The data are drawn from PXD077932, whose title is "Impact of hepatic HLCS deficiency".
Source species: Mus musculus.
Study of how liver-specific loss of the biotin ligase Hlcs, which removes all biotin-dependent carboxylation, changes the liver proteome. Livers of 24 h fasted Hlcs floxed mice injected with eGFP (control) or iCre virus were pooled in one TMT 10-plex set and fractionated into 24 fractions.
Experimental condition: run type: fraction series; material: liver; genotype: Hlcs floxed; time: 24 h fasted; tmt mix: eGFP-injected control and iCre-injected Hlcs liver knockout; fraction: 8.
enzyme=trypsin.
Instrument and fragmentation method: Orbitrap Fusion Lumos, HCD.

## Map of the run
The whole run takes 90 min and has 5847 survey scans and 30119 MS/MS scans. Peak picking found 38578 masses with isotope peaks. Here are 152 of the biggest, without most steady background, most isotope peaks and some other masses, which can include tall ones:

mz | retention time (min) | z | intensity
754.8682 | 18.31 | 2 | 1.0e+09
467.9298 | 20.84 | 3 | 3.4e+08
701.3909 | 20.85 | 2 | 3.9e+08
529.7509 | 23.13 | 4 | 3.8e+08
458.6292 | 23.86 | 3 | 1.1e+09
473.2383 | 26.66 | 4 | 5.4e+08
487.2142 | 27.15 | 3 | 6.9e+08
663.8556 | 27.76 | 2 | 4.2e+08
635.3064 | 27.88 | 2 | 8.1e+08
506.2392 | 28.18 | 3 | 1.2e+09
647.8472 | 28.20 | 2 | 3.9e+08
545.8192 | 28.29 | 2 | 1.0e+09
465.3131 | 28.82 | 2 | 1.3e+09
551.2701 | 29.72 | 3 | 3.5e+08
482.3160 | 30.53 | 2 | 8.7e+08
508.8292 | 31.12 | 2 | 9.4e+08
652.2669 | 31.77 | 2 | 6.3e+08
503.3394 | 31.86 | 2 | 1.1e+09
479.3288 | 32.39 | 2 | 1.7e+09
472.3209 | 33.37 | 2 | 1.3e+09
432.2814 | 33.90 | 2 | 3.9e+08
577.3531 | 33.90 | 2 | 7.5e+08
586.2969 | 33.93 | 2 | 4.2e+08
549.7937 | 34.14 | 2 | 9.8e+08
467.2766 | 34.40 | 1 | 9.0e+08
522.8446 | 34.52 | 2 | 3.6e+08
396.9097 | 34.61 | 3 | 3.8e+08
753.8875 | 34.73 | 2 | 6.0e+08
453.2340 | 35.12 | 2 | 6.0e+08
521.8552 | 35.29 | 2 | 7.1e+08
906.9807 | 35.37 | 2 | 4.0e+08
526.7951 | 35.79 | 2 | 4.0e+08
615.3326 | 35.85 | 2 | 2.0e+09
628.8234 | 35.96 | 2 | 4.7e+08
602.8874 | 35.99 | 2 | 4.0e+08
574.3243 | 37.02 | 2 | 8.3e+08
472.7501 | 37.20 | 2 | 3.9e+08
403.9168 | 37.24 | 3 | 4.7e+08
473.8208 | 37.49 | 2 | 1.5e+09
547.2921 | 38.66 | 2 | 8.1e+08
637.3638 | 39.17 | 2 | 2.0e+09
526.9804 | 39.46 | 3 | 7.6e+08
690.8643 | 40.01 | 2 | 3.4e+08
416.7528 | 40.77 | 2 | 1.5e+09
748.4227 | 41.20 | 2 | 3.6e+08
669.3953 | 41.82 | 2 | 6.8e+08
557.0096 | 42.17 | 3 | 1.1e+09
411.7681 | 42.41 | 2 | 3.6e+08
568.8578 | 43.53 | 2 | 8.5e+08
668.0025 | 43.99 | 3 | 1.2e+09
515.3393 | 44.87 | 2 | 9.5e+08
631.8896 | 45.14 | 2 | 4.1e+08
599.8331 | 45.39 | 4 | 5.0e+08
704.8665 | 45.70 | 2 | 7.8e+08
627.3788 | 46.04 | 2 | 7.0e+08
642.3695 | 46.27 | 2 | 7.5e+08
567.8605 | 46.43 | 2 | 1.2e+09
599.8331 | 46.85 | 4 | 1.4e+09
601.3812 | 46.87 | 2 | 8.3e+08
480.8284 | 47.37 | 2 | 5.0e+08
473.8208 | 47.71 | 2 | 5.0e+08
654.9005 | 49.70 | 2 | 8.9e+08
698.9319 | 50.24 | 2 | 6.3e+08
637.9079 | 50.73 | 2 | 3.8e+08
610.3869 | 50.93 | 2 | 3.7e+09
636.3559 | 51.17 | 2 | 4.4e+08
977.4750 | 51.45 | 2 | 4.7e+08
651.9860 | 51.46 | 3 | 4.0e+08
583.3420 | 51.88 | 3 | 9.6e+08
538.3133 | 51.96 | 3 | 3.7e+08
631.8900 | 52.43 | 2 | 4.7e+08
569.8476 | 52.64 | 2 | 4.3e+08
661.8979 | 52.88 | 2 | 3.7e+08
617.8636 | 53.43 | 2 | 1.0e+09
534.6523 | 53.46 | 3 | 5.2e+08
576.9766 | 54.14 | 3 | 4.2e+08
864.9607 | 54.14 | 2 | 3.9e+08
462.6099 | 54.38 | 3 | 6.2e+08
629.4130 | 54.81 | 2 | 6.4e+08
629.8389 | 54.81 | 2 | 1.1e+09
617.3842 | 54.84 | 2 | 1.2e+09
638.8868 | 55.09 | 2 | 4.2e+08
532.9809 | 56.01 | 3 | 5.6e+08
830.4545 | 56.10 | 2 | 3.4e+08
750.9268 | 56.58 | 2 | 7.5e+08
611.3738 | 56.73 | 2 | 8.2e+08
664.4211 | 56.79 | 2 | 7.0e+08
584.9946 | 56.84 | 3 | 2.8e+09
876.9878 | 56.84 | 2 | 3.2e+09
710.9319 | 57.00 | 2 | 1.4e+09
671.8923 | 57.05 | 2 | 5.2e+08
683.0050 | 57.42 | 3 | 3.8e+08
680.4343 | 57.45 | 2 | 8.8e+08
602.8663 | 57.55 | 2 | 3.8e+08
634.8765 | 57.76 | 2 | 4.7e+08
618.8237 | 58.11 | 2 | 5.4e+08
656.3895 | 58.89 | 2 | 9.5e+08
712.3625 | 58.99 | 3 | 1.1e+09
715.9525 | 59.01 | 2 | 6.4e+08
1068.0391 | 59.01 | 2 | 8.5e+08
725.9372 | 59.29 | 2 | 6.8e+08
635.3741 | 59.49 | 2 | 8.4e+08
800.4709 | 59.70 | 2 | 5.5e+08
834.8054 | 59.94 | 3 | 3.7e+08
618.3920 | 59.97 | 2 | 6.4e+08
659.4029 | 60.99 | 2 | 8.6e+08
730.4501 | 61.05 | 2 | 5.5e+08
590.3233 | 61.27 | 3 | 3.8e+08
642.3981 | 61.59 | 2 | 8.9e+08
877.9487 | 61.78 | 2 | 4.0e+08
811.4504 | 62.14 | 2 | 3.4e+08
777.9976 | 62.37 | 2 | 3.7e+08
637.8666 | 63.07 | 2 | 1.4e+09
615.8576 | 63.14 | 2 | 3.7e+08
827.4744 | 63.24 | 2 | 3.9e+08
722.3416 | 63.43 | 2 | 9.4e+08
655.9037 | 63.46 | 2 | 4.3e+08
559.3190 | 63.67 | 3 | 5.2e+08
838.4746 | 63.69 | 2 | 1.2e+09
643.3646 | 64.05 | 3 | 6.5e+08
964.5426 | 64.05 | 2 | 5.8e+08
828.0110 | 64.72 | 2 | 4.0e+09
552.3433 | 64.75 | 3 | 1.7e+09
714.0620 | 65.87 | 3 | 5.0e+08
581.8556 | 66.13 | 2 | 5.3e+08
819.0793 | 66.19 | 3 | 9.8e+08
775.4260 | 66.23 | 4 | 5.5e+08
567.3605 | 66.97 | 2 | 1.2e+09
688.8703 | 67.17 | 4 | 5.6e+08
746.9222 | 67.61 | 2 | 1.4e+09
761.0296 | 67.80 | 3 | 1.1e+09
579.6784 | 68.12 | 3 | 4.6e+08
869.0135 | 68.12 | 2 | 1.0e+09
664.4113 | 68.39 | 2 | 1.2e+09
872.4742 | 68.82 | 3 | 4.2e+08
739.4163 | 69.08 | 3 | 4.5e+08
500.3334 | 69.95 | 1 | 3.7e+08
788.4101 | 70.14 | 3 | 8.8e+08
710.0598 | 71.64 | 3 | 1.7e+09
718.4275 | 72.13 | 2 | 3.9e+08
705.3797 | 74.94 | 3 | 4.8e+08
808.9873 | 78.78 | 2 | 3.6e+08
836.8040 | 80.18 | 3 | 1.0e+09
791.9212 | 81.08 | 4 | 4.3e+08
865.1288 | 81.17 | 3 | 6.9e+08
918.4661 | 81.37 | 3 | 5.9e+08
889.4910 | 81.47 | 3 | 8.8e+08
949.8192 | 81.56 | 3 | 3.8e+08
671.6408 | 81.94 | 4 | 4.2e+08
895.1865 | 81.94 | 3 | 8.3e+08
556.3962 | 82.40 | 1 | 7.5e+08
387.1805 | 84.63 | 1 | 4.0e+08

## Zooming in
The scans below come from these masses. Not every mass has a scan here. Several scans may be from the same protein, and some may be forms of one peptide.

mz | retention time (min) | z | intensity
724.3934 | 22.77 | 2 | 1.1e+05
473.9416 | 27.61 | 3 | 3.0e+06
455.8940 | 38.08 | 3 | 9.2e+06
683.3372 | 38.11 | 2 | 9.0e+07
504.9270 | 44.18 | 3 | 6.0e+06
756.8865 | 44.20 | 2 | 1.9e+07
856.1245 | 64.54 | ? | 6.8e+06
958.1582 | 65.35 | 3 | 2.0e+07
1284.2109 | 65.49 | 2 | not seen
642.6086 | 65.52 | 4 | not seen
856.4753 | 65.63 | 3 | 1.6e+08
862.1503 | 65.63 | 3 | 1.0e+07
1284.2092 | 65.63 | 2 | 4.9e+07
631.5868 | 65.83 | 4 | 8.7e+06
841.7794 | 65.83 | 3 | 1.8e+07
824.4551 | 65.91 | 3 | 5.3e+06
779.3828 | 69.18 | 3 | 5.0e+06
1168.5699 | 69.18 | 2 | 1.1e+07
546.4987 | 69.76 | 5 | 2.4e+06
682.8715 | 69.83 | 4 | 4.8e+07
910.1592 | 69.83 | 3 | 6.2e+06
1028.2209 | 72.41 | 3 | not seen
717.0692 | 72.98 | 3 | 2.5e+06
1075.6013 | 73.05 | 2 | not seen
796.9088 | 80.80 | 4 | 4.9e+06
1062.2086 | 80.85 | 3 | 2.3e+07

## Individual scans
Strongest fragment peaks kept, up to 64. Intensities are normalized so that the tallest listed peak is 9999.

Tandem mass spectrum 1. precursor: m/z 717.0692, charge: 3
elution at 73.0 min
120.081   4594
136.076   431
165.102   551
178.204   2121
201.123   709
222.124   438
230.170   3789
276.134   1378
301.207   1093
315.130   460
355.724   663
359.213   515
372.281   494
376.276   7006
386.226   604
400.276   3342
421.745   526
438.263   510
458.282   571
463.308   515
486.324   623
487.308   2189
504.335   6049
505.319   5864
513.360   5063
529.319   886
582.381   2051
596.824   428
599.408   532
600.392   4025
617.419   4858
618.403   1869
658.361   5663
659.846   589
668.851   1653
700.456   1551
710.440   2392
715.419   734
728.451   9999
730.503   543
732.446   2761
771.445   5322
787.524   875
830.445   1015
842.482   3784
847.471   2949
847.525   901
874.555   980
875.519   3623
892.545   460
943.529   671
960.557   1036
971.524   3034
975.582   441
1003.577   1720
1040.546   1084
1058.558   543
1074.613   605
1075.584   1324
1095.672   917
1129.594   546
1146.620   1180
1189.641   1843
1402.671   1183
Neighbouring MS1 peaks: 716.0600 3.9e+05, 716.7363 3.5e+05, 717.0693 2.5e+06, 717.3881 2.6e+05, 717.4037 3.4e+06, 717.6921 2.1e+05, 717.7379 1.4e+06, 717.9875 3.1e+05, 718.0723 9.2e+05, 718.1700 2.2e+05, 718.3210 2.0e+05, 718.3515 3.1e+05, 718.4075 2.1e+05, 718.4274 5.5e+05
Hits:
#1 [+229.1629]-AVLSQFQADLDNLEK[+229.1629]	0.99
From: Polyunsaturated fatty acid lipoxygenase ALOX12 (Alox12, P39655)
Peak assignments:
* 120.081 = immonium F
* 201.123 = int(LS)
* 230.170 = cleaved tag
* 276.134 = int(QF)
* 301.207 = b1
* 315.130 = int(QAD)
* 372.281 = a2
* 376.276 = y1
* 400.276 = b2
* 487.308 = y2-H2O
* 505.319 = y2
* 513.360 = b3
* 582.381 = b4-H2O
* 600.392 = b4
* 618.403 = y3
* 700.456 = a5
* 710.440 = b5-H2O
* 715.419 = y4-NH3
* 728.451 = b5
* 732.446 = y4
* 830.445 = y5-NH3
* 847.471 = y5
* 847.525 = a6
* 875.519 = b6
* 943.529 = y6-NH3
* 960.557 = y6
* 975.582 = a7
* 1003.577 = b7
* 1058.558 = y7-NH3
* 1074.613 = b8
* 1075.584 = y7
* 1129.594 = y8-NH3
* 1146.620 = y8
* 1189.641 = b9

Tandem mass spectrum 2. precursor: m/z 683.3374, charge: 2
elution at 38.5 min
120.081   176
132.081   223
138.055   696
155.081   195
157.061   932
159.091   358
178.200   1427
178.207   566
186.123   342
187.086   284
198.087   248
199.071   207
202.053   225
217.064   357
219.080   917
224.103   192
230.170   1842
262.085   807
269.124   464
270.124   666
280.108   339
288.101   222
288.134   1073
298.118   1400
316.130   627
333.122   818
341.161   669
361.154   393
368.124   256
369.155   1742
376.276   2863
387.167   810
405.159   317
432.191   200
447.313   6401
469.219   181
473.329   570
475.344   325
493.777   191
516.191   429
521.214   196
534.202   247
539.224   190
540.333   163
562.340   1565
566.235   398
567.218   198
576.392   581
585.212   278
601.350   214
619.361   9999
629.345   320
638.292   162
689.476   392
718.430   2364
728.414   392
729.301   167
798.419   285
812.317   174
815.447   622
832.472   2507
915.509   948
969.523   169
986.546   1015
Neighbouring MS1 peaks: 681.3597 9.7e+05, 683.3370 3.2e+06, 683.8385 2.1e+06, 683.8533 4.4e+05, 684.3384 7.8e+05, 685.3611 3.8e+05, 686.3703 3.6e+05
Hits:
#1 EWAM[+15.9949]NVGDAK[+229.1629]	0.99
From: Catechol O-methyltransferase (Comt, O88587)
Peak assignments:
* 159.091 = immonium W
* 219.080 = int(AM[+15.9949])
* 230.170 = cleaved tag
* 262.085 = int(M[+15.9949]N)
* 288.134 = a2
* 298.118 = b2-H2O
* 316.130 = b2
* 333.122 = int(AM[+15.9949]N)
* 361.154 = int(M[+15.9949]NV)
* 369.155 = b3-H2O
* 376.276 = y1
* 387.167 = b3
* 405.159 = int(WAM[+15.9949])
* 432.191 = int(AM[+15.9949]NV)
* 447.313 = y2
* 516.191 = b4-H2O
* 534.202 = b4
* 562.340 = y3
* 601.350 = y4-H2O
* 619.361 = y4
* 718.430 = y5
* 729.301 = b6-H2O
* 815.447 = y6-NH3
* 832.472 = y6
* 915.509 = y7-CH4SO
* 986.546 = y8-CH4SO

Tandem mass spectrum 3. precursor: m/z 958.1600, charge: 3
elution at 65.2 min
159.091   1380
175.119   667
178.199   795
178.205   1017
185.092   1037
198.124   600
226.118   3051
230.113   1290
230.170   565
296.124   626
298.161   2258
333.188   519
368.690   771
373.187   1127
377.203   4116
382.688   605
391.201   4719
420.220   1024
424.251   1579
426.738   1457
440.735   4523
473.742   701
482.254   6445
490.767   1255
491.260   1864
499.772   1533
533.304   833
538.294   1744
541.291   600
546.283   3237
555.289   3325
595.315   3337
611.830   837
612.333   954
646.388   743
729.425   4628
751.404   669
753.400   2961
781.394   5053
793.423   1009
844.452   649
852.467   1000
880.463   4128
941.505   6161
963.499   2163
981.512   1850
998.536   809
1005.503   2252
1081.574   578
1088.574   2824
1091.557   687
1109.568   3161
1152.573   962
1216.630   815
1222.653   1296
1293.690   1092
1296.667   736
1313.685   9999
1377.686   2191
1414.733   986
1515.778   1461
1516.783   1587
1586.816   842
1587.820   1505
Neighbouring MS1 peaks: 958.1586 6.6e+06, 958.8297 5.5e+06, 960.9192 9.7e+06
Hits:
#1 [+229.1629]-GHNGWVTQIATTPQFPDM[+15.9949]ILSASR	0.99
From: Small ribosomal subunit protein RACK1 (Rack1, P68040)
Peak assignments:
* 159.091 = immonium W
* 175.119 = y1
* 198.124 = int(PQ-CO)
* 226.118 = int(PQ)
* 230.113 = int(TQ)
* 230.170 = cleaved tag
* 298.161 = b4^2
* 333.188 = y3
* 373.187 = int(PQF)
* 382.688 = b5-NH3^2
* 391.201 = b5^2
* 420.220 = y4
* 424.251 = b2
* 440.735 = b6^2
* 482.254 = b7-H2O^2
* 491.260 = b7^2
* 533.304 = y5
* 538.294 = b3
* 546.283 = b8-H2O^2
* 555.289 = b8^2
* 595.315 = b4
* 611.830 = b9^2
* 612.333 = b9^2 isotope
* 646.388 = y6
* 729.425 = y7-CH4SO
* 753.400 = a5
* 781.394 = b5
* 793.423 = y7
* 844.452 = y8-CH4SO
* 852.467 = a6
* 880.463 = b6
* 941.505 = y9-CH4SO
* 963.499 = b7-H2O
* 981.512 = b7
* 1005.503 = y9
* 1081.574 = a8
* 1088.574 = y10-CH4SO
* 1091.557 = b8-H2O
* 1109.568 = b8
* 1152.573 = y10
* 1216.630 = y11-CH4SO
* 1222.653 = b9
* 1293.690 = b10
* 1313.685 = y12-CH4SO
* 1377.686 = y12
* 1414.733 = y13-CH4SO
* 1515.778 = y14-CH4SO
* 1516.783 = y14-CH4SO isotope
* 1586.816 = y15-CH4SO
* 1587.820 = y15-CH4SO isotope

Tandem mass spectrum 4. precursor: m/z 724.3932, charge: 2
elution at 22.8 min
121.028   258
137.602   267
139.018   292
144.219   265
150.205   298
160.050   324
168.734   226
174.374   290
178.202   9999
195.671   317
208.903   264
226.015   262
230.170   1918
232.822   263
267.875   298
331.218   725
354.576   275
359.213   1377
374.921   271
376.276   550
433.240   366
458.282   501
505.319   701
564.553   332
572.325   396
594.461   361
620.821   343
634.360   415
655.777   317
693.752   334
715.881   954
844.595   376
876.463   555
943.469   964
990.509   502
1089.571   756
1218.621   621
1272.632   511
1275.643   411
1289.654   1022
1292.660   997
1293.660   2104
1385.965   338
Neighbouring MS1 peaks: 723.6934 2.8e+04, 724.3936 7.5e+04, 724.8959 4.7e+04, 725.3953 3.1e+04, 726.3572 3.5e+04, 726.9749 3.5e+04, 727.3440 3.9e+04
Hits:
#1 [+229.1629]-EVNNQEEK[+229.1629]	0.99
From: BRCA1-A complex subunit RAP80 (Uimc1, Q5U5Q9)
Peak assignments:
* 230.170 = cleaved tag
* 331.218 = a1
* 359.213 = b1
* 376.276 = y1
* 458.282 = b2
* 505.319 = y2
* 572.325 = b3
* 634.360 = y3
* 715.881 = p-NH3^2
* 876.463 = y5
* 943.469 = b6
* 990.509 = y6
* 1089.571 = y7

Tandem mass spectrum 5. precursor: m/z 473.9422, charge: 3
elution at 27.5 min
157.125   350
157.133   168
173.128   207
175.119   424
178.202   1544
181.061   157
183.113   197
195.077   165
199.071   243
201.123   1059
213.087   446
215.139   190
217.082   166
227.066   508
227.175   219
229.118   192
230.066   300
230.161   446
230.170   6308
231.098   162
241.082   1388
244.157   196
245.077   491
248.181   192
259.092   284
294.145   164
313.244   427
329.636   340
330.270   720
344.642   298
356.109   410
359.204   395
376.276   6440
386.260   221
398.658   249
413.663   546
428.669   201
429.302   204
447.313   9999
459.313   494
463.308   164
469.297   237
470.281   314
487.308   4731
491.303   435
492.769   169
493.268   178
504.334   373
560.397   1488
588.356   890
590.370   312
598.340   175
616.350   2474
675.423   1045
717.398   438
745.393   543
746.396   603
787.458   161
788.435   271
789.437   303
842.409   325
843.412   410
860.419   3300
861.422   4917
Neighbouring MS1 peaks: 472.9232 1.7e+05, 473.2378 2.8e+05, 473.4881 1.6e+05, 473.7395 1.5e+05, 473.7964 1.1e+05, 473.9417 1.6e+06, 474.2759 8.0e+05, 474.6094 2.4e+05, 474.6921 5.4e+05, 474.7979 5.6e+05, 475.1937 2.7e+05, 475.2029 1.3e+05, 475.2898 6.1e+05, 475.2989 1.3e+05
Hits:
#1 K[+229.1629]EEEDLAK[+229.1629]	0.90
From: Signal transducing adapter molecule 1 (Stam, P70297)
Peak assignments:
* 201.123 = int(DL-CO)
* 217.082 = int(ED-CO)
* 227.066 = int(ED-H2O)
* 229.118 = int(DL)
* 230.170 = cleaved tag
* 231.098 = int(EE-CO)
* 241.082 = int(EE-H2O)
* 244.157 = b2^2
* 245.077 = int(ED)
* 259.092 = int(EE)
* 330.270 = a1
* 376.276 = y1
* 429.302 = y2-H2O
* 447.313 = y2
* 459.313 = a2
* 469.297 = b2-H2O
* 470.281 = b2-NH3
* 487.308 = b2
* 560.397 = y3
* 588.356 = a3
* 598.340 = b3-H2O
* 616.350 = b3
* 675.423 = y4
* 717.398 = a4
* 745.393 = b4
* 842.409 = b5-H2O
* 860.419 = b5

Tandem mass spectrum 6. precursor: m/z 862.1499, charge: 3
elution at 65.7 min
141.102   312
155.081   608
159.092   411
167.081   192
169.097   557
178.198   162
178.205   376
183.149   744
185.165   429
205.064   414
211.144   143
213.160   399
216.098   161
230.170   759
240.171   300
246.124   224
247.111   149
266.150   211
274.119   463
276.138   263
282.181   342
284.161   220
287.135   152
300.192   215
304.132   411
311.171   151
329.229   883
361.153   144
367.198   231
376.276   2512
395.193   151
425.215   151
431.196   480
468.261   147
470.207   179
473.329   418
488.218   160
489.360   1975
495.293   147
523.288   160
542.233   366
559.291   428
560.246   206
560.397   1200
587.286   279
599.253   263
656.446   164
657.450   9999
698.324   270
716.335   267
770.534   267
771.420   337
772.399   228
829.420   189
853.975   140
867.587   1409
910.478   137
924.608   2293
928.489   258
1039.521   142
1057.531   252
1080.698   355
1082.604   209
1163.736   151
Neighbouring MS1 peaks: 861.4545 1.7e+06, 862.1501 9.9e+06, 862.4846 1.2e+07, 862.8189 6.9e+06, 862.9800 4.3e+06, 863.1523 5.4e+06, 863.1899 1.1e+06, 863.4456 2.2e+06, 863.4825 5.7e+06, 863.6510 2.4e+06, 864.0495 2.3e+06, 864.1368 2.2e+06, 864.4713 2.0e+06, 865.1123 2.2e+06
Hits:
#1 [+229.1629]-SWSQAGVEPSVM[+15.9949]GVGPIPAIK[+229.1629]	0.85
From: Acetyl-CoA acetyltransferase, cytosolic (Acat2, Q8CAY6)
Peak assignments:
* 141.102 = int(PA-CO)
* 155.081 = int(GP)
* 159.092 = immonium W
* 169.097 = int(PA)
* 183.149 = int(PI-CO)
* 205.064 = int(M[+15.9949]G)
* 211.144 = int(PI)
* 216.098 = int(SQ)
* 230.170 = cleaved tag
* 246.124 = int(WS-CO)
* 247.111 = int(VM[+15.9949])
* 266.150 = int(PSV-H2O)
* 274.119 = int(WS)
* 282.181 = int(IPA)
* 284.161 = int(PSV)
* 287.135 = int(SQA)
* 304.132 = int(VM[+15.9949]G)
* 311.171 = int(GVGP)
* 329.229 = y4^2
* 361.153 = int(M[+15.9949]GVG)
* 376.276 = y1
* 431.196 = int(PSVM[+15.9949])
* 488.218 = int(PSVM[+15.9949]G)
* 489.360 = y2
* 560.397 = y3
* 587.286 = int(PSVM[+15.9949]GV)
* 657.450 = y4
* 770.534 = y5
* 867.587 = y6
* 924.608 = y7
* 1080.698 = y9
* 1163.736 = y10-CH4SO

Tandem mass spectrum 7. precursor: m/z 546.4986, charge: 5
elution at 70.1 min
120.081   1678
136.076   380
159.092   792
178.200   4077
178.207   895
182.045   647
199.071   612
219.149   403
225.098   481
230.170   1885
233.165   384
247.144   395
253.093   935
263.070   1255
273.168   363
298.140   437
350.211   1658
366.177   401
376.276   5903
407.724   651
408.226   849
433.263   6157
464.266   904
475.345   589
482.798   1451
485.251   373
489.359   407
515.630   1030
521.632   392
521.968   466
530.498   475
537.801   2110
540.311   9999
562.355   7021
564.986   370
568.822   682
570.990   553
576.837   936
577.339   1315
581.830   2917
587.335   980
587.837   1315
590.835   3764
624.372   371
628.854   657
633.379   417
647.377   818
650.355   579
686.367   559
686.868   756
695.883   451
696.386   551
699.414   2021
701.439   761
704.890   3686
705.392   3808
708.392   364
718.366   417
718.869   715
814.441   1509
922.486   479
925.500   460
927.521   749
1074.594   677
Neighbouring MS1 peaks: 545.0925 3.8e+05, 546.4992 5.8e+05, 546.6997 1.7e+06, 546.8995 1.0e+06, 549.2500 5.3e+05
Hits:
#1 [+229.1629]-K[+229.1629]YDVDTLDM[+15.9949]VFLDHWK[+229.1629]	0.99
From: Catechol O-methyltransferase (Comt, O88587)
Peak assignments:
* 120.081 = immonium F
* 136.076 = immonium Y
* 159.092 = immonium W
* 219.149 = int(VF-CO)
* 225.098 = int(DH-CO)
* 230.170 = cleaved tag
* 247.144 = int(VF)
* 253.093 = int(DH)
* 263.070 = int(DM[+15.9949])
* 273.168 = y2-NH3^2
* 350.211 = y3^2
* 366.177 = int(LDH)
* 376.276 = y1
* 407.724 = y4^2
* 433.263 = b3^2
* 464.266 = y5^2
* 482.798 = b4^2
* 537.801 = y6^2
* 540.311 = b5^2
* 562.355 = y2
* 581.830 = b6-H2O^2
* 587.335 = y7^2
* 587.837 = y7^2 isotope
* 590.835 = b6^2
* 647.377 = b7^2
* 686.367 = y9-CH4SO^2
* 686.868 = y9-CH4SO^2 isotope
* 695.883 = b8-H2O^2
* 696.386 = b8-H2O^2 isotope
* 699.414 = y3
* 704.890 = b8^2
* 705.392 = b8^2 isotope
* 718.366 = y9^2
* 718.869 = y9^2 isotope
* 814.441 = y4
* 927.521 = y5
* 1074.594 = y6

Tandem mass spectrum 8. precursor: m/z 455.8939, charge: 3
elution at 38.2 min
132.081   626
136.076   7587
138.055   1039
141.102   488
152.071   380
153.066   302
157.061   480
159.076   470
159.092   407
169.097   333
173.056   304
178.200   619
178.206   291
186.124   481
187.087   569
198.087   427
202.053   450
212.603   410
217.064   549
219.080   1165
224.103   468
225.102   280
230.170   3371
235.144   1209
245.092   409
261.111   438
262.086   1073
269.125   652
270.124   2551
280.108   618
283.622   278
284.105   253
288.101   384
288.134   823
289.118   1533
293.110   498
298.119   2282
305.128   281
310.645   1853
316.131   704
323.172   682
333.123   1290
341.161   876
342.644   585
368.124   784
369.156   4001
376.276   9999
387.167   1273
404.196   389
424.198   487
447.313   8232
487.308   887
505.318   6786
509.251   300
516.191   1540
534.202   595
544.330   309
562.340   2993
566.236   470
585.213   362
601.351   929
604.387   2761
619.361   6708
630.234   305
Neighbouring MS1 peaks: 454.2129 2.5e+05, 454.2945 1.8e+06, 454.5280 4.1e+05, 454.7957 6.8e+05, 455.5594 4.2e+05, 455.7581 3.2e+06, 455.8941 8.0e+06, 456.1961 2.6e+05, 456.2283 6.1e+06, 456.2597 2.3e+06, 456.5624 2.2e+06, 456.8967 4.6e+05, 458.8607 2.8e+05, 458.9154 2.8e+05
Same neutral mass as scan 2, at another charge and at about the same time. Recurring here: that scan's b2, b3, b4, y1, y2, y3 and y4.
Hits:
#1 EWAM[+15.9949]NVGDAK[+229.1629]	0.99
From: Catechol O-methyltransferase (Comt, O88587)
Peak assignments:
* 159.092 = immonium W
* 173.056 = int(GD)
* 219.080 = int(AM[+15.9949])
* 230.170 = cleaved tag
* 262.086 = int(M[+15.9949]N)
* 288.134 = a2
* 298.119 = b2-H2O
* 316.131 = b2
* 333.123 = int(AM[+15.9949]N)
* 369.156 = b3-H2O
* 376.276 = y1
* 387.167 = b3
* 447.313 = y2
* 516.191 = b4-H2O
* 534.202 = b4
* 544.330 = y3-H2O
* 562.340 = y3
* 601.351 = y4-H2O
* 619.361 = y4
* 630.234 = b5-H2O

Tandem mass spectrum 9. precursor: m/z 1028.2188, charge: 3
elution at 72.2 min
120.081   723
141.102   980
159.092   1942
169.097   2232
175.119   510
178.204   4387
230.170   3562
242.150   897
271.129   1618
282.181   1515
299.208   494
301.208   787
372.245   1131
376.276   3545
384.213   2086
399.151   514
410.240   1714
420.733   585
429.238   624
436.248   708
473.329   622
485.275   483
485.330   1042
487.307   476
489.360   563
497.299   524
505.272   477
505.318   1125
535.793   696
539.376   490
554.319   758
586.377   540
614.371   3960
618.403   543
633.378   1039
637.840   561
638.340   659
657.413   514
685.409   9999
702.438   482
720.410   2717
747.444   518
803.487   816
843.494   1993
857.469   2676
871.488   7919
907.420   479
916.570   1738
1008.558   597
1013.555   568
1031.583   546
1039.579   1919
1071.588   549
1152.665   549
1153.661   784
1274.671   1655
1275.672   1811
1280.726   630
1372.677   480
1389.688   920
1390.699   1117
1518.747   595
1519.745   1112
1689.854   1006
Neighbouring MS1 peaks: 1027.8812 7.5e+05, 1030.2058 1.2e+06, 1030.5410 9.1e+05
Hits:
#1 [+229.1629]-AALEAWPALQIAVEN[+0.9840]GFGGVHSQEK[+229.1629] with an M+1 precursor	0.90
From: Pre-rRNA-processing protein TSR2 homolog (Tsr2, Q8C8T8)
Peak assignments:
* 120.081 = immonium F
* 141.102 = int(PA-CO)
* 159.092 = immonium W
* 169.097 = int(PA)
* 230.170 = cleaved tag
* 242.150 = int(LQ)
* 282.181 = int(PAL)
* 301.208 = b1
* 372.245 = b2
* 376.276 = y1
* 410.240 = int(PALQ)
* 429.238 = y5^2
* 485.330 = b3
* 487.307 = y2-H2O
* 505.318 = y2
* 535.793 = y8^2
* 586.377 = a4
* 614.371 = b4
* 633.378 = y3
* 637.840 = y10^2
* 638.340 = y10^2 isotope
* 657.413 = a5
* 685.409 = b5
* 720.410 = y4
* 843.494 = a6
* 857.469 = y5
* 871.488 = b6
* 1013.555 = y7
* 1039.579 = b8
* 1152.665 = b9
* 1153.661 = b9 isotope
* 1274.671 = y10
* 1275.672 = y10 isotope
* 1280.726 = b10
* 1372.677 = y11-NH3
* 1389.688 = y11
* 1390.699 = y11 isotope
* 1518.747 = y12
* 1519.745 = y12 isotope

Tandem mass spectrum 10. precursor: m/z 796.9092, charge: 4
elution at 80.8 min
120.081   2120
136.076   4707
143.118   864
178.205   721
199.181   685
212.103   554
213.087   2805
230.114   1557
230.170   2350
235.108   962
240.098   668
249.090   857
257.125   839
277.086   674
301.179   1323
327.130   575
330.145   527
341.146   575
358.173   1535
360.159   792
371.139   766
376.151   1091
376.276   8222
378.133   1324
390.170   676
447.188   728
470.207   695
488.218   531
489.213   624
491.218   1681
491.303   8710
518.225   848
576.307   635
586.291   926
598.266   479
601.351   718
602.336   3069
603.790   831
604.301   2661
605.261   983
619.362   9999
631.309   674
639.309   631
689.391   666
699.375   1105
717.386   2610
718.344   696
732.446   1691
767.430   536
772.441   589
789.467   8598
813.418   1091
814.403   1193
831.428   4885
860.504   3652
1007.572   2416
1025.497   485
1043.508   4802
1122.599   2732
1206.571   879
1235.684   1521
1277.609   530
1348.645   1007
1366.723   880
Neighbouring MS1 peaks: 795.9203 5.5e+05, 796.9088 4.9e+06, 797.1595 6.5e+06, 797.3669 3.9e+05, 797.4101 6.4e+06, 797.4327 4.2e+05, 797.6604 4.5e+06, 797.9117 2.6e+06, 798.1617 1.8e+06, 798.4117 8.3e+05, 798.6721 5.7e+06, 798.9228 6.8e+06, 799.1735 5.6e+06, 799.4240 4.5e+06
Hits:
#1 LLTM[+15.9949]EINPDYAAITQQMLDFAGLQDK[+229.1629]	0.99
From: Catechol O-methyltransferase (Comt, O88587)
Peak assignments:
* 120.081 = immonium F
* 136.076 = immonium Y
* 199.181 = a2
* 212.103 = int(NP)
* 213.087 = int(PD)
* 230.114 = int(TQ)
* 230.170 = cleaved tag
* 235.108 = int(YA)
* 249.090 = int(TM[+15.9949])
* 257.125 = int(QQ)
* 277.086 = int(M[+15.9949]E)
* 301.179 = y3-H2O^2
* 327.130 = int(NPD)
* 358.173 = int(TQQ)
* 360.159 = int(MLD)
* 376.151 = int(PDY)
* 376.276 = y1
* 378.133 = int(TM[+15.9949]E)
* 390.170 = int(M[+15.9949]EI)
* 447.188 = int(PDYA)
* 488.218 = int(QMLD)
* 489.213 = int(TQQM)
* 491.218 = int(LTM[+15.9949]E)
* 491.303 = y2
* 518.225 = int(PDYAA)
* 576.307 = a5
* 586.291 = b5-H2O
* 601.351 = y3-H2O
* 602.336 = y3-NH3
* 604.301 = b5
* 619.362 = y3
* 631.309 = int(PDYAAI)
* 689.391 = a6
* 699.375 = b6-H2O
* 717.386 = b6
* 732.446 = y4
* 767.430 = b7-CH4SO
* 772.441 = y5-NH3
* 789.467 = y5
* 813.418 = b7-H2O
* 814.403 = b7-NH3
* 831.428 = b7
* 860.504 = y6
* 1007.572 = y7
* 1025.497 = b9-H2O
* 1043.508 = b9
* 1122.599 = y8
* 1206.571 = b10
* 1235.684 = y9
* 1277.609 = b11
* 1348.645 = b12
* 1366.723 = y10

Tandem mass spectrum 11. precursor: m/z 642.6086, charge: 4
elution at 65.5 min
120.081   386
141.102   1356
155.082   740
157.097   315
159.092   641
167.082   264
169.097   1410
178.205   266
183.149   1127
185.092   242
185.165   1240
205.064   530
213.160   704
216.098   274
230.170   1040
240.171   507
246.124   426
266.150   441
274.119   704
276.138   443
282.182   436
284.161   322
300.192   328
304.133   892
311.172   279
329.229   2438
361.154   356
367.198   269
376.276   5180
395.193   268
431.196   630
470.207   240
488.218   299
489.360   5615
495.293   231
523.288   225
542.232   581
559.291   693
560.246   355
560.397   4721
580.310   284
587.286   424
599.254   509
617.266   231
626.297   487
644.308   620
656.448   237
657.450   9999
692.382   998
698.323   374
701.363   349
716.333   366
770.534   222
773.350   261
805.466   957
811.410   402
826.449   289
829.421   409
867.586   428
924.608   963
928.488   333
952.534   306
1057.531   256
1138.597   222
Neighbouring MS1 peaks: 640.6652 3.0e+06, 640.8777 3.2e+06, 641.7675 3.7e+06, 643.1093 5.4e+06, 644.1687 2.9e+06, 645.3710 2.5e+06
Relative to scan 6, the neutral mass is about 17.02 Da lighter. Recurring here: scan 6's y1, y2, y3, y4, y4^2, y5, y6 and y7.
Hits:
#1 IVSWSQAGVEPSVM[+15.9949]GVGPIPAIK[+229.1629]	0.95
From: Acetyl-CoA acetyltransferase, cytosolic (Acat2, Q8CAY6)
Peak assignments:
* 141.102 = int(PA-CO)
* 155.082 = int(GP)
* 157.097 = int(GV)
* 159.092 = immonium W
* 167.082 = int(PS-H2O)
* 169.097 = int(PA)
* 185.092 = int(PS)
* 185.165 = a2
* 205.064 = int(M[+15.9949]G)
* 213.160 = b2
* 216.098 = int(SQ)
* 230.170 = cleaved tag
* 246.124 = int(SW-CO)
* 266.150 = int(PSV-H2O)
* 274.119 = int(SW)
* 282.182 = b3-H2O
* 284.161 = int(PSV)
* 300.192 = b3
* 304.133 = int(VM[+15.9949]G)
* 311.172 = int(GVGP)
* 329.229 = y4^2
* 361.154 = int(SWS)
* 376.276 = y1
* 431.196 = int(PSVM[+15.9949])
* 488.218 = int(PSVM[+15.9949]G)
* 489.360 = y2
* 560.397 = y3
* 587.286 = int(PSVM[+15.9949]GV)
* 657.450 = y4
* 701.363 = b6
* 770.534 = y5
* 811.410 = b8-H2O
* 829.421 = b8
* 867.586 = y6
* 924.608 = y7
* 928.488 = b9
* 1057.531 = b10

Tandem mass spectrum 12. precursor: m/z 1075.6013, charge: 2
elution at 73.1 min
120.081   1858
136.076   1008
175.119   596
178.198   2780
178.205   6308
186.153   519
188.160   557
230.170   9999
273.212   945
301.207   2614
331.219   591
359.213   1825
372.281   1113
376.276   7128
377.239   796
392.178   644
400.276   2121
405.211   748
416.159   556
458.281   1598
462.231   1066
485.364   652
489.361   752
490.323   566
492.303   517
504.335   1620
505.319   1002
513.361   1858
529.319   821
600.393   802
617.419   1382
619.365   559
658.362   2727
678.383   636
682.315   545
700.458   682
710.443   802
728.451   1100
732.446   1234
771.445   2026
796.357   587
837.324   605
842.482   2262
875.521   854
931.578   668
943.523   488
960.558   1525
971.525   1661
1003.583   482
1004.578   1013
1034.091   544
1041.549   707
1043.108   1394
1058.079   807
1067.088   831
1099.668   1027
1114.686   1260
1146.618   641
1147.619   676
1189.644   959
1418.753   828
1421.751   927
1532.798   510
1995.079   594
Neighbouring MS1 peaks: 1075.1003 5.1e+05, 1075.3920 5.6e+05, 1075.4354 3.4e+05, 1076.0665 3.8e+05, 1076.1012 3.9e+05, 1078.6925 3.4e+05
Hits:
#1 [+229.1629]-AVLSQFQADLDNLEK[+229.1629] with an M+1 precursor	0.99
From: Polyunsaturated fatty acid lipoxygenase ALOX12 (Alox12, P39655)
Peak assignments:
* 120.081 = immonium F
* 230.170 = cleaved tag
* 273.212 = a1
* 301.207 = b1
* 372.281 = a2
* 376.276 = y1
* 400.276 = b2
* 485.364 = a3
* 505.319 = y2
* 513.361 = b3
* 600.393 = b4
* 700.458 = a5
* 710.443 = b5-H2O
* 728.451 = b5
* 732.446 = y4
* 875.521 = b6
* 943.523 = y6-NH3
* 960.558 = y6
* 1003.583 = b7
* 1004.578 = b7 isotope
* 1146.618 = y8
* 1147.619 = y8 isotope
* 1189.644 = b9
* 1421.751 = y10

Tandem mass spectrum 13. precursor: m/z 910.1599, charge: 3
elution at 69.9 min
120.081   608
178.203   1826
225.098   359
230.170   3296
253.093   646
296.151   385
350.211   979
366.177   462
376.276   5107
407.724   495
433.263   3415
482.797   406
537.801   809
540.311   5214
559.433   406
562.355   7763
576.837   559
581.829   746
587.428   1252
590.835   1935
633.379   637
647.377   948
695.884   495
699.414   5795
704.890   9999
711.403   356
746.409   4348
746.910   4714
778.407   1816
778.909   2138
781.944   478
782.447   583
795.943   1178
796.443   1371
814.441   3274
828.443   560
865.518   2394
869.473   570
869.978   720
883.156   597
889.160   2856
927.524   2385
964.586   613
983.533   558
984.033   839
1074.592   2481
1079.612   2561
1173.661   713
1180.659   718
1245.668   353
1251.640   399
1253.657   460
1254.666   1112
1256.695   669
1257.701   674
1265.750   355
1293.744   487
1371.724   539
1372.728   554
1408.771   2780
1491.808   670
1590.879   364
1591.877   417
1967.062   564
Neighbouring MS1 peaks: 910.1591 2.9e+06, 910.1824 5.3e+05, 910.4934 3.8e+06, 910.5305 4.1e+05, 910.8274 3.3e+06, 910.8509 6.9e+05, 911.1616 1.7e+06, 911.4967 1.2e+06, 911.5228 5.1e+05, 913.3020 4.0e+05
The same neutral mass as scan 7, in a different charge state and at about the same time. Shared peaks include that scan's y2, y3, y3^2, y4, y4^2, y5, y6 and y6^2.
Hits:
#1 [+229.1629]-K[+229.1629]YDVDTLDM[+15.9949]VFLDHWK[+229.1629]	0.99
From: Catechol O-methyltransferase (Comt, O88587)
Peak assignments:
* 120.081 = immonium F
* 225.098 = int(DH-CO)
* 230.170 = cleaved tag
* 253.093 = int(DH)
* 350.211 = y3^2
* 366.177 = int(LDH)
* 376.276 = y1
* 407.724 = y4^2
* 433.263 = b3^2
* 482.797 = b4^2
* 537.801 = y6^2
* 540.311 = b5^2
* 559.433 = a1
* 562.355 = y2
* 581.829 = b6-H2O^2
* 587.428 = b1
* 590.835 = b6^2
* 647.377 = b7^2
* 695.884 = b8-H2O^2
* 699.414 = y3
* 704.890 = b8^2
* 778.407 = b9^2
* 778.909 = b9^2 isotope
* 814.441 = y4
* 865.518 = b3
* 927.524 = y5
* 964.586 = b4
* 1074.592 = y6
* 1079.612 = b5
* 1173.661 = y7
* 1180.659 = b6
* 1256.695 = y8-CH4SO
* 1257.701 = y8-CH4SO isotope
* 1265.750 = a7
* 1293.744 = b7
* 1371.724 = y9-CH4SO
* 1372.728 = y9-CH4SO isotope
* 1408.771 = b8
* 1491.808 = b9-CH4SO
* 1590.879 = b10-CH4SO
* 1591.877 = b10-CH4SO isotope

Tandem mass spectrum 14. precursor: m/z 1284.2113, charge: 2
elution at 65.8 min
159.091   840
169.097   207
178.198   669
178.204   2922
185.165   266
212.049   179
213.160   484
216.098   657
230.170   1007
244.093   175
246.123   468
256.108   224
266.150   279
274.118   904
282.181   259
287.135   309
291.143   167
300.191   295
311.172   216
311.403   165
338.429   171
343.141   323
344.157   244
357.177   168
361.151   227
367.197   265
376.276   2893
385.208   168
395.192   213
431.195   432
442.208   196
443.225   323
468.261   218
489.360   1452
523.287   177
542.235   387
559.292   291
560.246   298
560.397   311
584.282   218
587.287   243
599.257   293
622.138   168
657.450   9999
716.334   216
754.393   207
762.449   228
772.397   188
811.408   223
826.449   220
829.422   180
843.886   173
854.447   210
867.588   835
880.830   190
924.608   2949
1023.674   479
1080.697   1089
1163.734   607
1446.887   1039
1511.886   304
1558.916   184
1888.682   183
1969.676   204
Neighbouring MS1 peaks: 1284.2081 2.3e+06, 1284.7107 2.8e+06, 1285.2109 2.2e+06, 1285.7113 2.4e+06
The same neutral mass as scan 11, in a different charge state and at about the same time. Recurring here: scan 11's b3, b8, y1, y2, y3, y4, y6 and y7.
Hits:
#1 IVSWSQAGVEPSVM[+15.9949]GVGPIPAIK[+229.1629]	0.98
From: Acetyl-CoA acetyltransferase, cytosolic (Acat2, Q8CAY6)
Peak assignments:
* 159.091 = immonium W
* 169.097 = int(PA)
* 185.165 = a2
* 213.160 = b2
* 216.098 = int(SQ)
* 230.170 = cleaved tag
* 246.123 = int(SW-CO)
* 256.108 = int(SW-H2O)
* 274.118 = int(SW)
* 282.181 = b3-H2O
* 287.135 = int(SQA)
* 300.191 = b3
* 311.172 = int(GVGP)
* 343.141 = int(SWS-H2O)
* 344.157 = int(SQAG)
* 357.177 = int(AGVE)
* 361.151 = int(SWS)
* 376.276 = y1
* 431.195 = int(PSVM[+15.9949])
* 468.261 = b4-H2O
* 489.360 = y2
* 560.397 = y3
* 587.287 = int(PSVM[+15.9949]GV)
* 657.450 = y4
* 754.393 = b7-H2O
* 772.397 = b7
* 811.408 = b8-H2O
* 829.422 = b8
* 867.588 = y6
* 924.608 = y7
* 1023.674 = y8
* 1080.697 = y9
* 1163.734 = y10-CH4SO
* 1446.887 = y13-CH4SO

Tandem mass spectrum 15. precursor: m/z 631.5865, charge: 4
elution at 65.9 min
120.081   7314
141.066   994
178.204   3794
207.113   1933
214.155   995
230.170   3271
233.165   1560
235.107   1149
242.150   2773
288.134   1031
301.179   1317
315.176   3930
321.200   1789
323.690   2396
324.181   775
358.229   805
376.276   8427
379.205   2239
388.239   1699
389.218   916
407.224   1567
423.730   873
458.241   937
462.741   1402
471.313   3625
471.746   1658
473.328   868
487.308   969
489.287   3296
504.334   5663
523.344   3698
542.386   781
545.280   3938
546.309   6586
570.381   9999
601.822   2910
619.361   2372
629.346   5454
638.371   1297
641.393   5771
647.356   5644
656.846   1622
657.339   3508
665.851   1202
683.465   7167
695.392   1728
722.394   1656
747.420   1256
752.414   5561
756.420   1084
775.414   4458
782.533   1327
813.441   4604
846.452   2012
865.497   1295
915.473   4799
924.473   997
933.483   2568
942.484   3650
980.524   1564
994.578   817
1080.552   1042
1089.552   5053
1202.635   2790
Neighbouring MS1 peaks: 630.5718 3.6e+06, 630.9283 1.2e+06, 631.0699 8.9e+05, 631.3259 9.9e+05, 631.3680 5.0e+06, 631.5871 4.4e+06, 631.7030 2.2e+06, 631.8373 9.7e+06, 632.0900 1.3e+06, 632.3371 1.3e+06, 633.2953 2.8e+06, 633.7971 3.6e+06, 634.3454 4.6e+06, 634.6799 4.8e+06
Hits:
#1 [+229.1629]-GTTGTQASFLQLFEGDHQK[+229.1629]	0.99
From: Adenylosuccinate lyase (Adsl, P54822)
Peak assignments:
* 120.081 = immonium F
* 207.113 = int(SF-CO)
* 214.155 = int(LQ-CO)
* 230.170 = cleaved tag
* 235.107 = int(SF)
* 242.150 = int(LQ)
* 321.200 = y3^2
* 376.276 = y1
* 388.239 = b2
* 389.218 = int(FLQ)
* 407.224 = y5^2
* 462.741 = y6-H2O^2
* 471.746 = y6^2
* 487.308 = y2-NH3
* 489.287 = b3
* 504.334 = y2
* 545.280 = y7^2
* 546.309 = b4
* 601.822 = y8^2
* 619.361 = a5
* 629.346 = b5-H2O
* 641.393 = y3
* 647.356 = b5
* 656.846 = y9-H2O^2
* 657.339 = y9-NH3^2
* 665.851 = y9^2
* 722.394 = y10^2
* 747.420 = a6
* 756.420 = y4
* 775.414 = b6
* 813.441 = y5
* 846.452 = b7
* 915.473 = b8-H2O
* 924.473 = y6-H2O
* 933.483 = b8
* 942.484 = y6
* 1080.552 = b9
* 1089.552 = y7
* 1202.635 = y8

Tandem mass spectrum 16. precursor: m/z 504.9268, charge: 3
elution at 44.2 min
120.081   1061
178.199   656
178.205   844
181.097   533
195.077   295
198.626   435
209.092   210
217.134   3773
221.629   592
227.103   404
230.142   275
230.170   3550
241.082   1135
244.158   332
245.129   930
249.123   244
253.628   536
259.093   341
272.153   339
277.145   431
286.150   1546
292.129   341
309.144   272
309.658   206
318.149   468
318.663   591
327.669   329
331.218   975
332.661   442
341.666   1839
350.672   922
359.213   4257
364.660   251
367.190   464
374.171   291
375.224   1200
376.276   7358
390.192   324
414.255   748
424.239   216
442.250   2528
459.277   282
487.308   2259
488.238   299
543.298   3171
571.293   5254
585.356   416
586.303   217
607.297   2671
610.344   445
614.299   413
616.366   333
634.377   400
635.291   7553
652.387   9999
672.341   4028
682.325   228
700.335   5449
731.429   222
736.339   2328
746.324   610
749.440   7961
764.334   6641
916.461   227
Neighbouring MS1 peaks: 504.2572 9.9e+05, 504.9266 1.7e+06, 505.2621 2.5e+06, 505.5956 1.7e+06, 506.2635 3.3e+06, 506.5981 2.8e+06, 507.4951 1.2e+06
Hits:
#1 [+229.1629]-EM[+15.9949]EEPFEK[+229.1629]	0.99
From: Adenylosuccinate lyase (Adsl, P54822)
Peak assignments:
* 120.081 = immonium F
* 209.092 = int(EP-H2O)
* 217.134 = int(PF-CO)
* 227.103 = int(EP)
* 230.170 = cleaved tag
* 241.082 = int(EE-H2O)
* 244.158 = y2-H2O^2
* 245.129 = int(PF)
* 259.093 = int(EE)
* 331.218 = a1
* 359.213 = b1
* 374.171 = int(EPF)
* 375.224 = y4^2
* 376.276 = y1
* 442.250 = b2-CH4SO
* 487.308 = y2-H2O
* 488.238 = b2-H2O
* 571.293 = b3-CH4SO
* 607.297 = a3
* 634.377 = y3-H2O
* 635.291 = b3
* 652.387 = y3
* 700.335 = b4-CH4SO
* 731.429 = y4-H2O
* 736.339 = a4
* 746.324 = b4-H2O
* 749.440 = y4
* 764.334 = b4

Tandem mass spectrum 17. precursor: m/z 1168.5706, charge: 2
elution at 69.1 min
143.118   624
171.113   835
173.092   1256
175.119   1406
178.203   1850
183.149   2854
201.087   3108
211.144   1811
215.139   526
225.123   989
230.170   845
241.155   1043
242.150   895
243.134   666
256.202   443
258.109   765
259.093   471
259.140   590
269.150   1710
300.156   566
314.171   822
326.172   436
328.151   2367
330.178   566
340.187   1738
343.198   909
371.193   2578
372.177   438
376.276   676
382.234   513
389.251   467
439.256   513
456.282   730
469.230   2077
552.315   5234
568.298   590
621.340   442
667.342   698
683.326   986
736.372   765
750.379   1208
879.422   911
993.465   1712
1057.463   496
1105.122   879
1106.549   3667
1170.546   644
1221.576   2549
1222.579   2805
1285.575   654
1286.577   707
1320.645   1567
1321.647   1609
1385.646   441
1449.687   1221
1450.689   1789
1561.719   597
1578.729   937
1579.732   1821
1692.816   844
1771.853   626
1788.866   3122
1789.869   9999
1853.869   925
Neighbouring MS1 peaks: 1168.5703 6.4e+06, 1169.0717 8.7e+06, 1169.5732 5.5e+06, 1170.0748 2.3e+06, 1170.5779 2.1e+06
Hits:
#1 AELGIPLEEVDLNEM[+15.9949]DYLTR	0.99
From: Isopentenyl-diphosphate Delta-isomerase 1 (Idi1, P58044)
Peak assignments:
* 173.092 = a2
* 175.119 = y1
* 201.087 = b2
* 259.140 = y2-NH3
* 300.156 = int(ELG)
* 314.171 = b3
* 340.187 = int(PLE)
* 343.198 = a4
* 371.193 = b4
* 372.177 = int(LEE)
* 389.251 = y3
* 469.230 = int(PLEE)
* 552.315 = y4
* 568.298 = int(PLEEV)
* 667.342 = y5
* 683.326 = int(PLEEVD)
* 750.379 = y6-CH4SO
* 879.422 = y7-CH4SO
* 993.465 = y8-CH4SO
* 1057.463 = y8
* 1106.549 = y9-CH4SO
* 1170.546 = y9
* 1221.576 = y10-CH4SO
* 1222.579 = y10-CH4SO isotope
* 1285.575 = y10
* 1286.577 = y10 isotope
* 1320.645 = y11-CH4SO
* 1321.647 = y11-CH4SO isotope
* 1449.687 = y12-CH4SO
* 1450.689 = y12-CH4SO isotope
* 1578.729 = y13-CH4SO
* 1788.866 = y15-CH4SO

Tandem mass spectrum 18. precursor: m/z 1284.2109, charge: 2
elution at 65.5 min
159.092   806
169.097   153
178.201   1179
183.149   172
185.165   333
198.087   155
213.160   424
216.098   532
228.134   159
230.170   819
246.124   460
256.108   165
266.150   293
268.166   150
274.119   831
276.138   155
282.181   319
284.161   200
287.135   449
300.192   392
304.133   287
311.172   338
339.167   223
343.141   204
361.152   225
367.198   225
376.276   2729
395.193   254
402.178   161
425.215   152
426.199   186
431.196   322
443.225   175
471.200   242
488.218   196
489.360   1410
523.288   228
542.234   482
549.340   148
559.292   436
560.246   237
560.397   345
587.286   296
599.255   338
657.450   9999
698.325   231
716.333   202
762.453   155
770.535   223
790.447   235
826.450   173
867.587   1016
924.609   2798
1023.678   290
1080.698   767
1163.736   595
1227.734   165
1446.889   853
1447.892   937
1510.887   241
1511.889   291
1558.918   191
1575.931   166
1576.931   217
Same precursor as scan 14 and at about the same time. Shared peaks include that scan's y1, y2, y3, y4, y6, y7, y8 and y9.
Hits:
#1 IVSWSQAGVEPSVM[+15.9949]GVGPIPAIK[+229.1629]	0.99
From: Acetyl-CoA acetyltransferase, cytosolic (Acat2, Q8CAY6)
Peak assignments:
* 159.092 = immonium W
* 169.097 = int(PA)
* 185.165 = a2
* 198.087 = int(SQ-H2O)
* 213.160 = b2
* 216.098 = int(SQ)
* 228.134 = int(AGV)
* 230.170 = cleaved tag
* 246.124 = int(SW-CO)
* 256.108 = int(SW-H2O)
* 266.150 = int(PSV-H2O)
* 268.166 = int(GPI)
* 274.119 = int(SW)
* 282.181 = b3-H2O
* 284.161 = int(PSV)
* 287.135 = int(SQA)
* 300.192 = b3
* 304.133 = int(VM[+15.9949]G)
* 311.172 = int(GVGP)
* 343.141 = int(SWS-H2O)
* 361.152 = int(SWS)
* 376.276 = y1
* 402.178 = int(WSQ)
* 431.196 = int(PSVM[+15.9949])
* 488.218 = int(PSVM[+15.9949]G)
* 489.360 = y2
* 560.397 = y3
* 587.286 = int(PSVM[+15.9949]GV)
* 657.450 = y4
* 770.535 = y5
* 867.587 = y6
* 924.609 = y7
* 1023.678 = y8
* 1080.698 = y9
* 1163.736 = y10-CH4SO
* 1227.734 = y10
* 1446.889 = y13-CH4SO
* 1447.892 = y13-CH4SO isotope
* 1510.887 = y13
* 1511.889 = y13 isotope
* 1575.931 = y14-CH4SO
* 1576.931 = y14-CH4SO isotope

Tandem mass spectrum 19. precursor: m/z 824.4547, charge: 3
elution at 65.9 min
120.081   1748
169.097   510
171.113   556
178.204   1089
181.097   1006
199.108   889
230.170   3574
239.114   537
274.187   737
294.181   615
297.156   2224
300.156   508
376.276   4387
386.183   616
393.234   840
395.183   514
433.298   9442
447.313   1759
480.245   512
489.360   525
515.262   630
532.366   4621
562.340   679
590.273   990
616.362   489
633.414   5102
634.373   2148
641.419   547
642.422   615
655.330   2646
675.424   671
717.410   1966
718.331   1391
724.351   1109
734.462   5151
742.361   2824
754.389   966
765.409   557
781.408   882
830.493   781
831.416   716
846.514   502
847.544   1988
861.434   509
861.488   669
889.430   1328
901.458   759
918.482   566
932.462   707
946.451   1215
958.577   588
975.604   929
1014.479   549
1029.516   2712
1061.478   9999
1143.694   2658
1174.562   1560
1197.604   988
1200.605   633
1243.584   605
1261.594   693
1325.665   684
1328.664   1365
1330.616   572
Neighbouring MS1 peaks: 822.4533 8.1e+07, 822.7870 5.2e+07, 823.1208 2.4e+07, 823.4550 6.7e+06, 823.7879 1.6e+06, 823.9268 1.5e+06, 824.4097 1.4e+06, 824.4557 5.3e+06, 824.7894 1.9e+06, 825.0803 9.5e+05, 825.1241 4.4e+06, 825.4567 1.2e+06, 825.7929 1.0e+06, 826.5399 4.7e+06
Hits:
#1 ADLPTLGFTHFQPAQLTTVGK[+229.1629]	0.99
From: Adenylosuccinate lyase (Adsl, P54822)
Peak assignments:
* 120.081 = immonium F
* 230.170 = cleaved tag
* 297.156 = int(QPA)
* 300.156 = b3
* 376.276 = y1
* 386.183 = int(FTH)
* 433.298 = y2
* 480.245 = b5-H2O
* 532.366 = y3
* 633.414 = y4
* 734.462 = y5
* 847.544 = y6
* 958.577 = y7-NH3
* 975.604 = y7
* 1143.694 = y9
* 1200.605 = b11
* 1328.664 = b12

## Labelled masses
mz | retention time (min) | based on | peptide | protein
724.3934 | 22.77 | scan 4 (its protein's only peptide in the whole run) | [+229.1629]-EVNNQEEK[+229.1629] | Uimc1 (rests on one peptide)
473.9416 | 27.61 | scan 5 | K[+229.1629]EEEDLAK[+229.1629] | Stam
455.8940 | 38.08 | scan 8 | EWAM[+15.9949]NVGDAK[+229.1629] | Comt
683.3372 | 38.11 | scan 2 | EWAM[+15.9949]NVGDAK[+229.1629] | Comt
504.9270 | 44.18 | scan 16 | [+229.1629]-EM[+15.9949]EEPFEK[+229.1629] | Adsl
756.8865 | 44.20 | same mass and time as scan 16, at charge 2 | [+229.1629]-EM[+15.9949]EEPFEK[+229.1629] | Adsl
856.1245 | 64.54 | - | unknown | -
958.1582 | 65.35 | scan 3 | [+229.1629]-GHNGWVTQIATTPQFPDM[+15.9949]ILSASR | Rack1
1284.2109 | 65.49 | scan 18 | IVSWSQAGVEPSVM[+15.9949]GVGPIPAIK[+229.1629] | Acat2
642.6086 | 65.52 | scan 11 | IVSWSQAGVEPSVM[+15.9949]GVGPIPAIK[+229.1629] | Acat2
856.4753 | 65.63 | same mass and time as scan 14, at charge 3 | IVSWSQAGVEPSVM[+15.9949]GVGPIPAIK[+229.1629] | Acat2
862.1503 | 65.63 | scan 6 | [+229.1629]-SWSQAGVEPSVM[+15.9949]GVGPIPAIK[+229.1629] | Acat2
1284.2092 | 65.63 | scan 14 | IVSWSQAGVEPSVM[+15.9949]GVGPIPAIK[+229.1629] | Acat2
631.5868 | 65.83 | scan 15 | [+229.1629]-GTTGTQASFLQLFEGDHQK[+229.1629] | Adsl
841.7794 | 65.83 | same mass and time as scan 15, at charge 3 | [+229.1629]-GTTGTQASFLQLFEGDHQK[+229.1629] | Adsl
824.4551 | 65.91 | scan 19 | ADLPTLGFTHFQPAQLTTVGK[+229.1629] | Adsl
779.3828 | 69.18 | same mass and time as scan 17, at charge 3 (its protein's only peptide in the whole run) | AELGIPLEEVDLNEM[+15.9949]DYLTR | Idi1 (rests on one peptide)
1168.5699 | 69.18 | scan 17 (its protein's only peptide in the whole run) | AELGIPLEEVDLNEM[+15.9949]DYLTR | Idi1 (rests on one peptide)
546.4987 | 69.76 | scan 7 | [+229.1629]-K[+229.1629]YDVDTLDM[+15.9949]VFLDHWK[+229.1629] | Comt
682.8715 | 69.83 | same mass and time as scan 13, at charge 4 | [+229.1629]-K[+229.1629]YDVDTLDM[+15.9949]VFLDHWK[+229.1629] | Comt
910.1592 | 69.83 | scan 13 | [+229.1629]-K[+229.1629]YDVDTLDM[+15.9949]VFLDHWK[+229.1629] | Comt
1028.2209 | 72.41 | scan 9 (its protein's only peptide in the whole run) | [+229.1629]-AALEAWPALQIAVEN[+0.9840]GFGGVHSQEK[+229.1629] with an M+1 precursor | Tsr2 (rests on one peptide)
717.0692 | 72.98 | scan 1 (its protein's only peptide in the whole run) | [+229.1629]-AVLSQFQADLDNLEK[+229.1629] | Alox12 (rests on one peptide)
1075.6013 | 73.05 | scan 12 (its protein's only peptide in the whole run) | [+229.1629]-AVLSQFQADLDNLEK[+229.1629] with an M+1 precursor | Alox12 (rests on one peptide)
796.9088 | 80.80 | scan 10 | LLTM[+15.9949]EINPDYAAITQQMLDFAGLQDK[+229.1629] | Comt
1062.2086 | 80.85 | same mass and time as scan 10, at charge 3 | LLTM[+15.9949]EINPDYAAITQQMLDFAGLQDK[+229.1629] | Comt

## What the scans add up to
- Scans 2, 7, 8, 10 and 13: 3 peptides of Catechol O-methyltransferase (Comt, O88587). These scans cover residues 80-89, 129-154 and 172-187 of its 265 residues.
- Scans 6, 11, 14 and 18: 2 peptides of Acetyl-CoA acetyltransferase, cytosolic (Acat2, Q8CAY6). These scans cover residues 280-302 of its 397 residues.
- Scans 15, 16 and 19: 3 peptides of Adenylosuccinate lyase (Adsl, P54822). These scans cover residues 150-170, 200-218 and 277-284 of its 484 residues.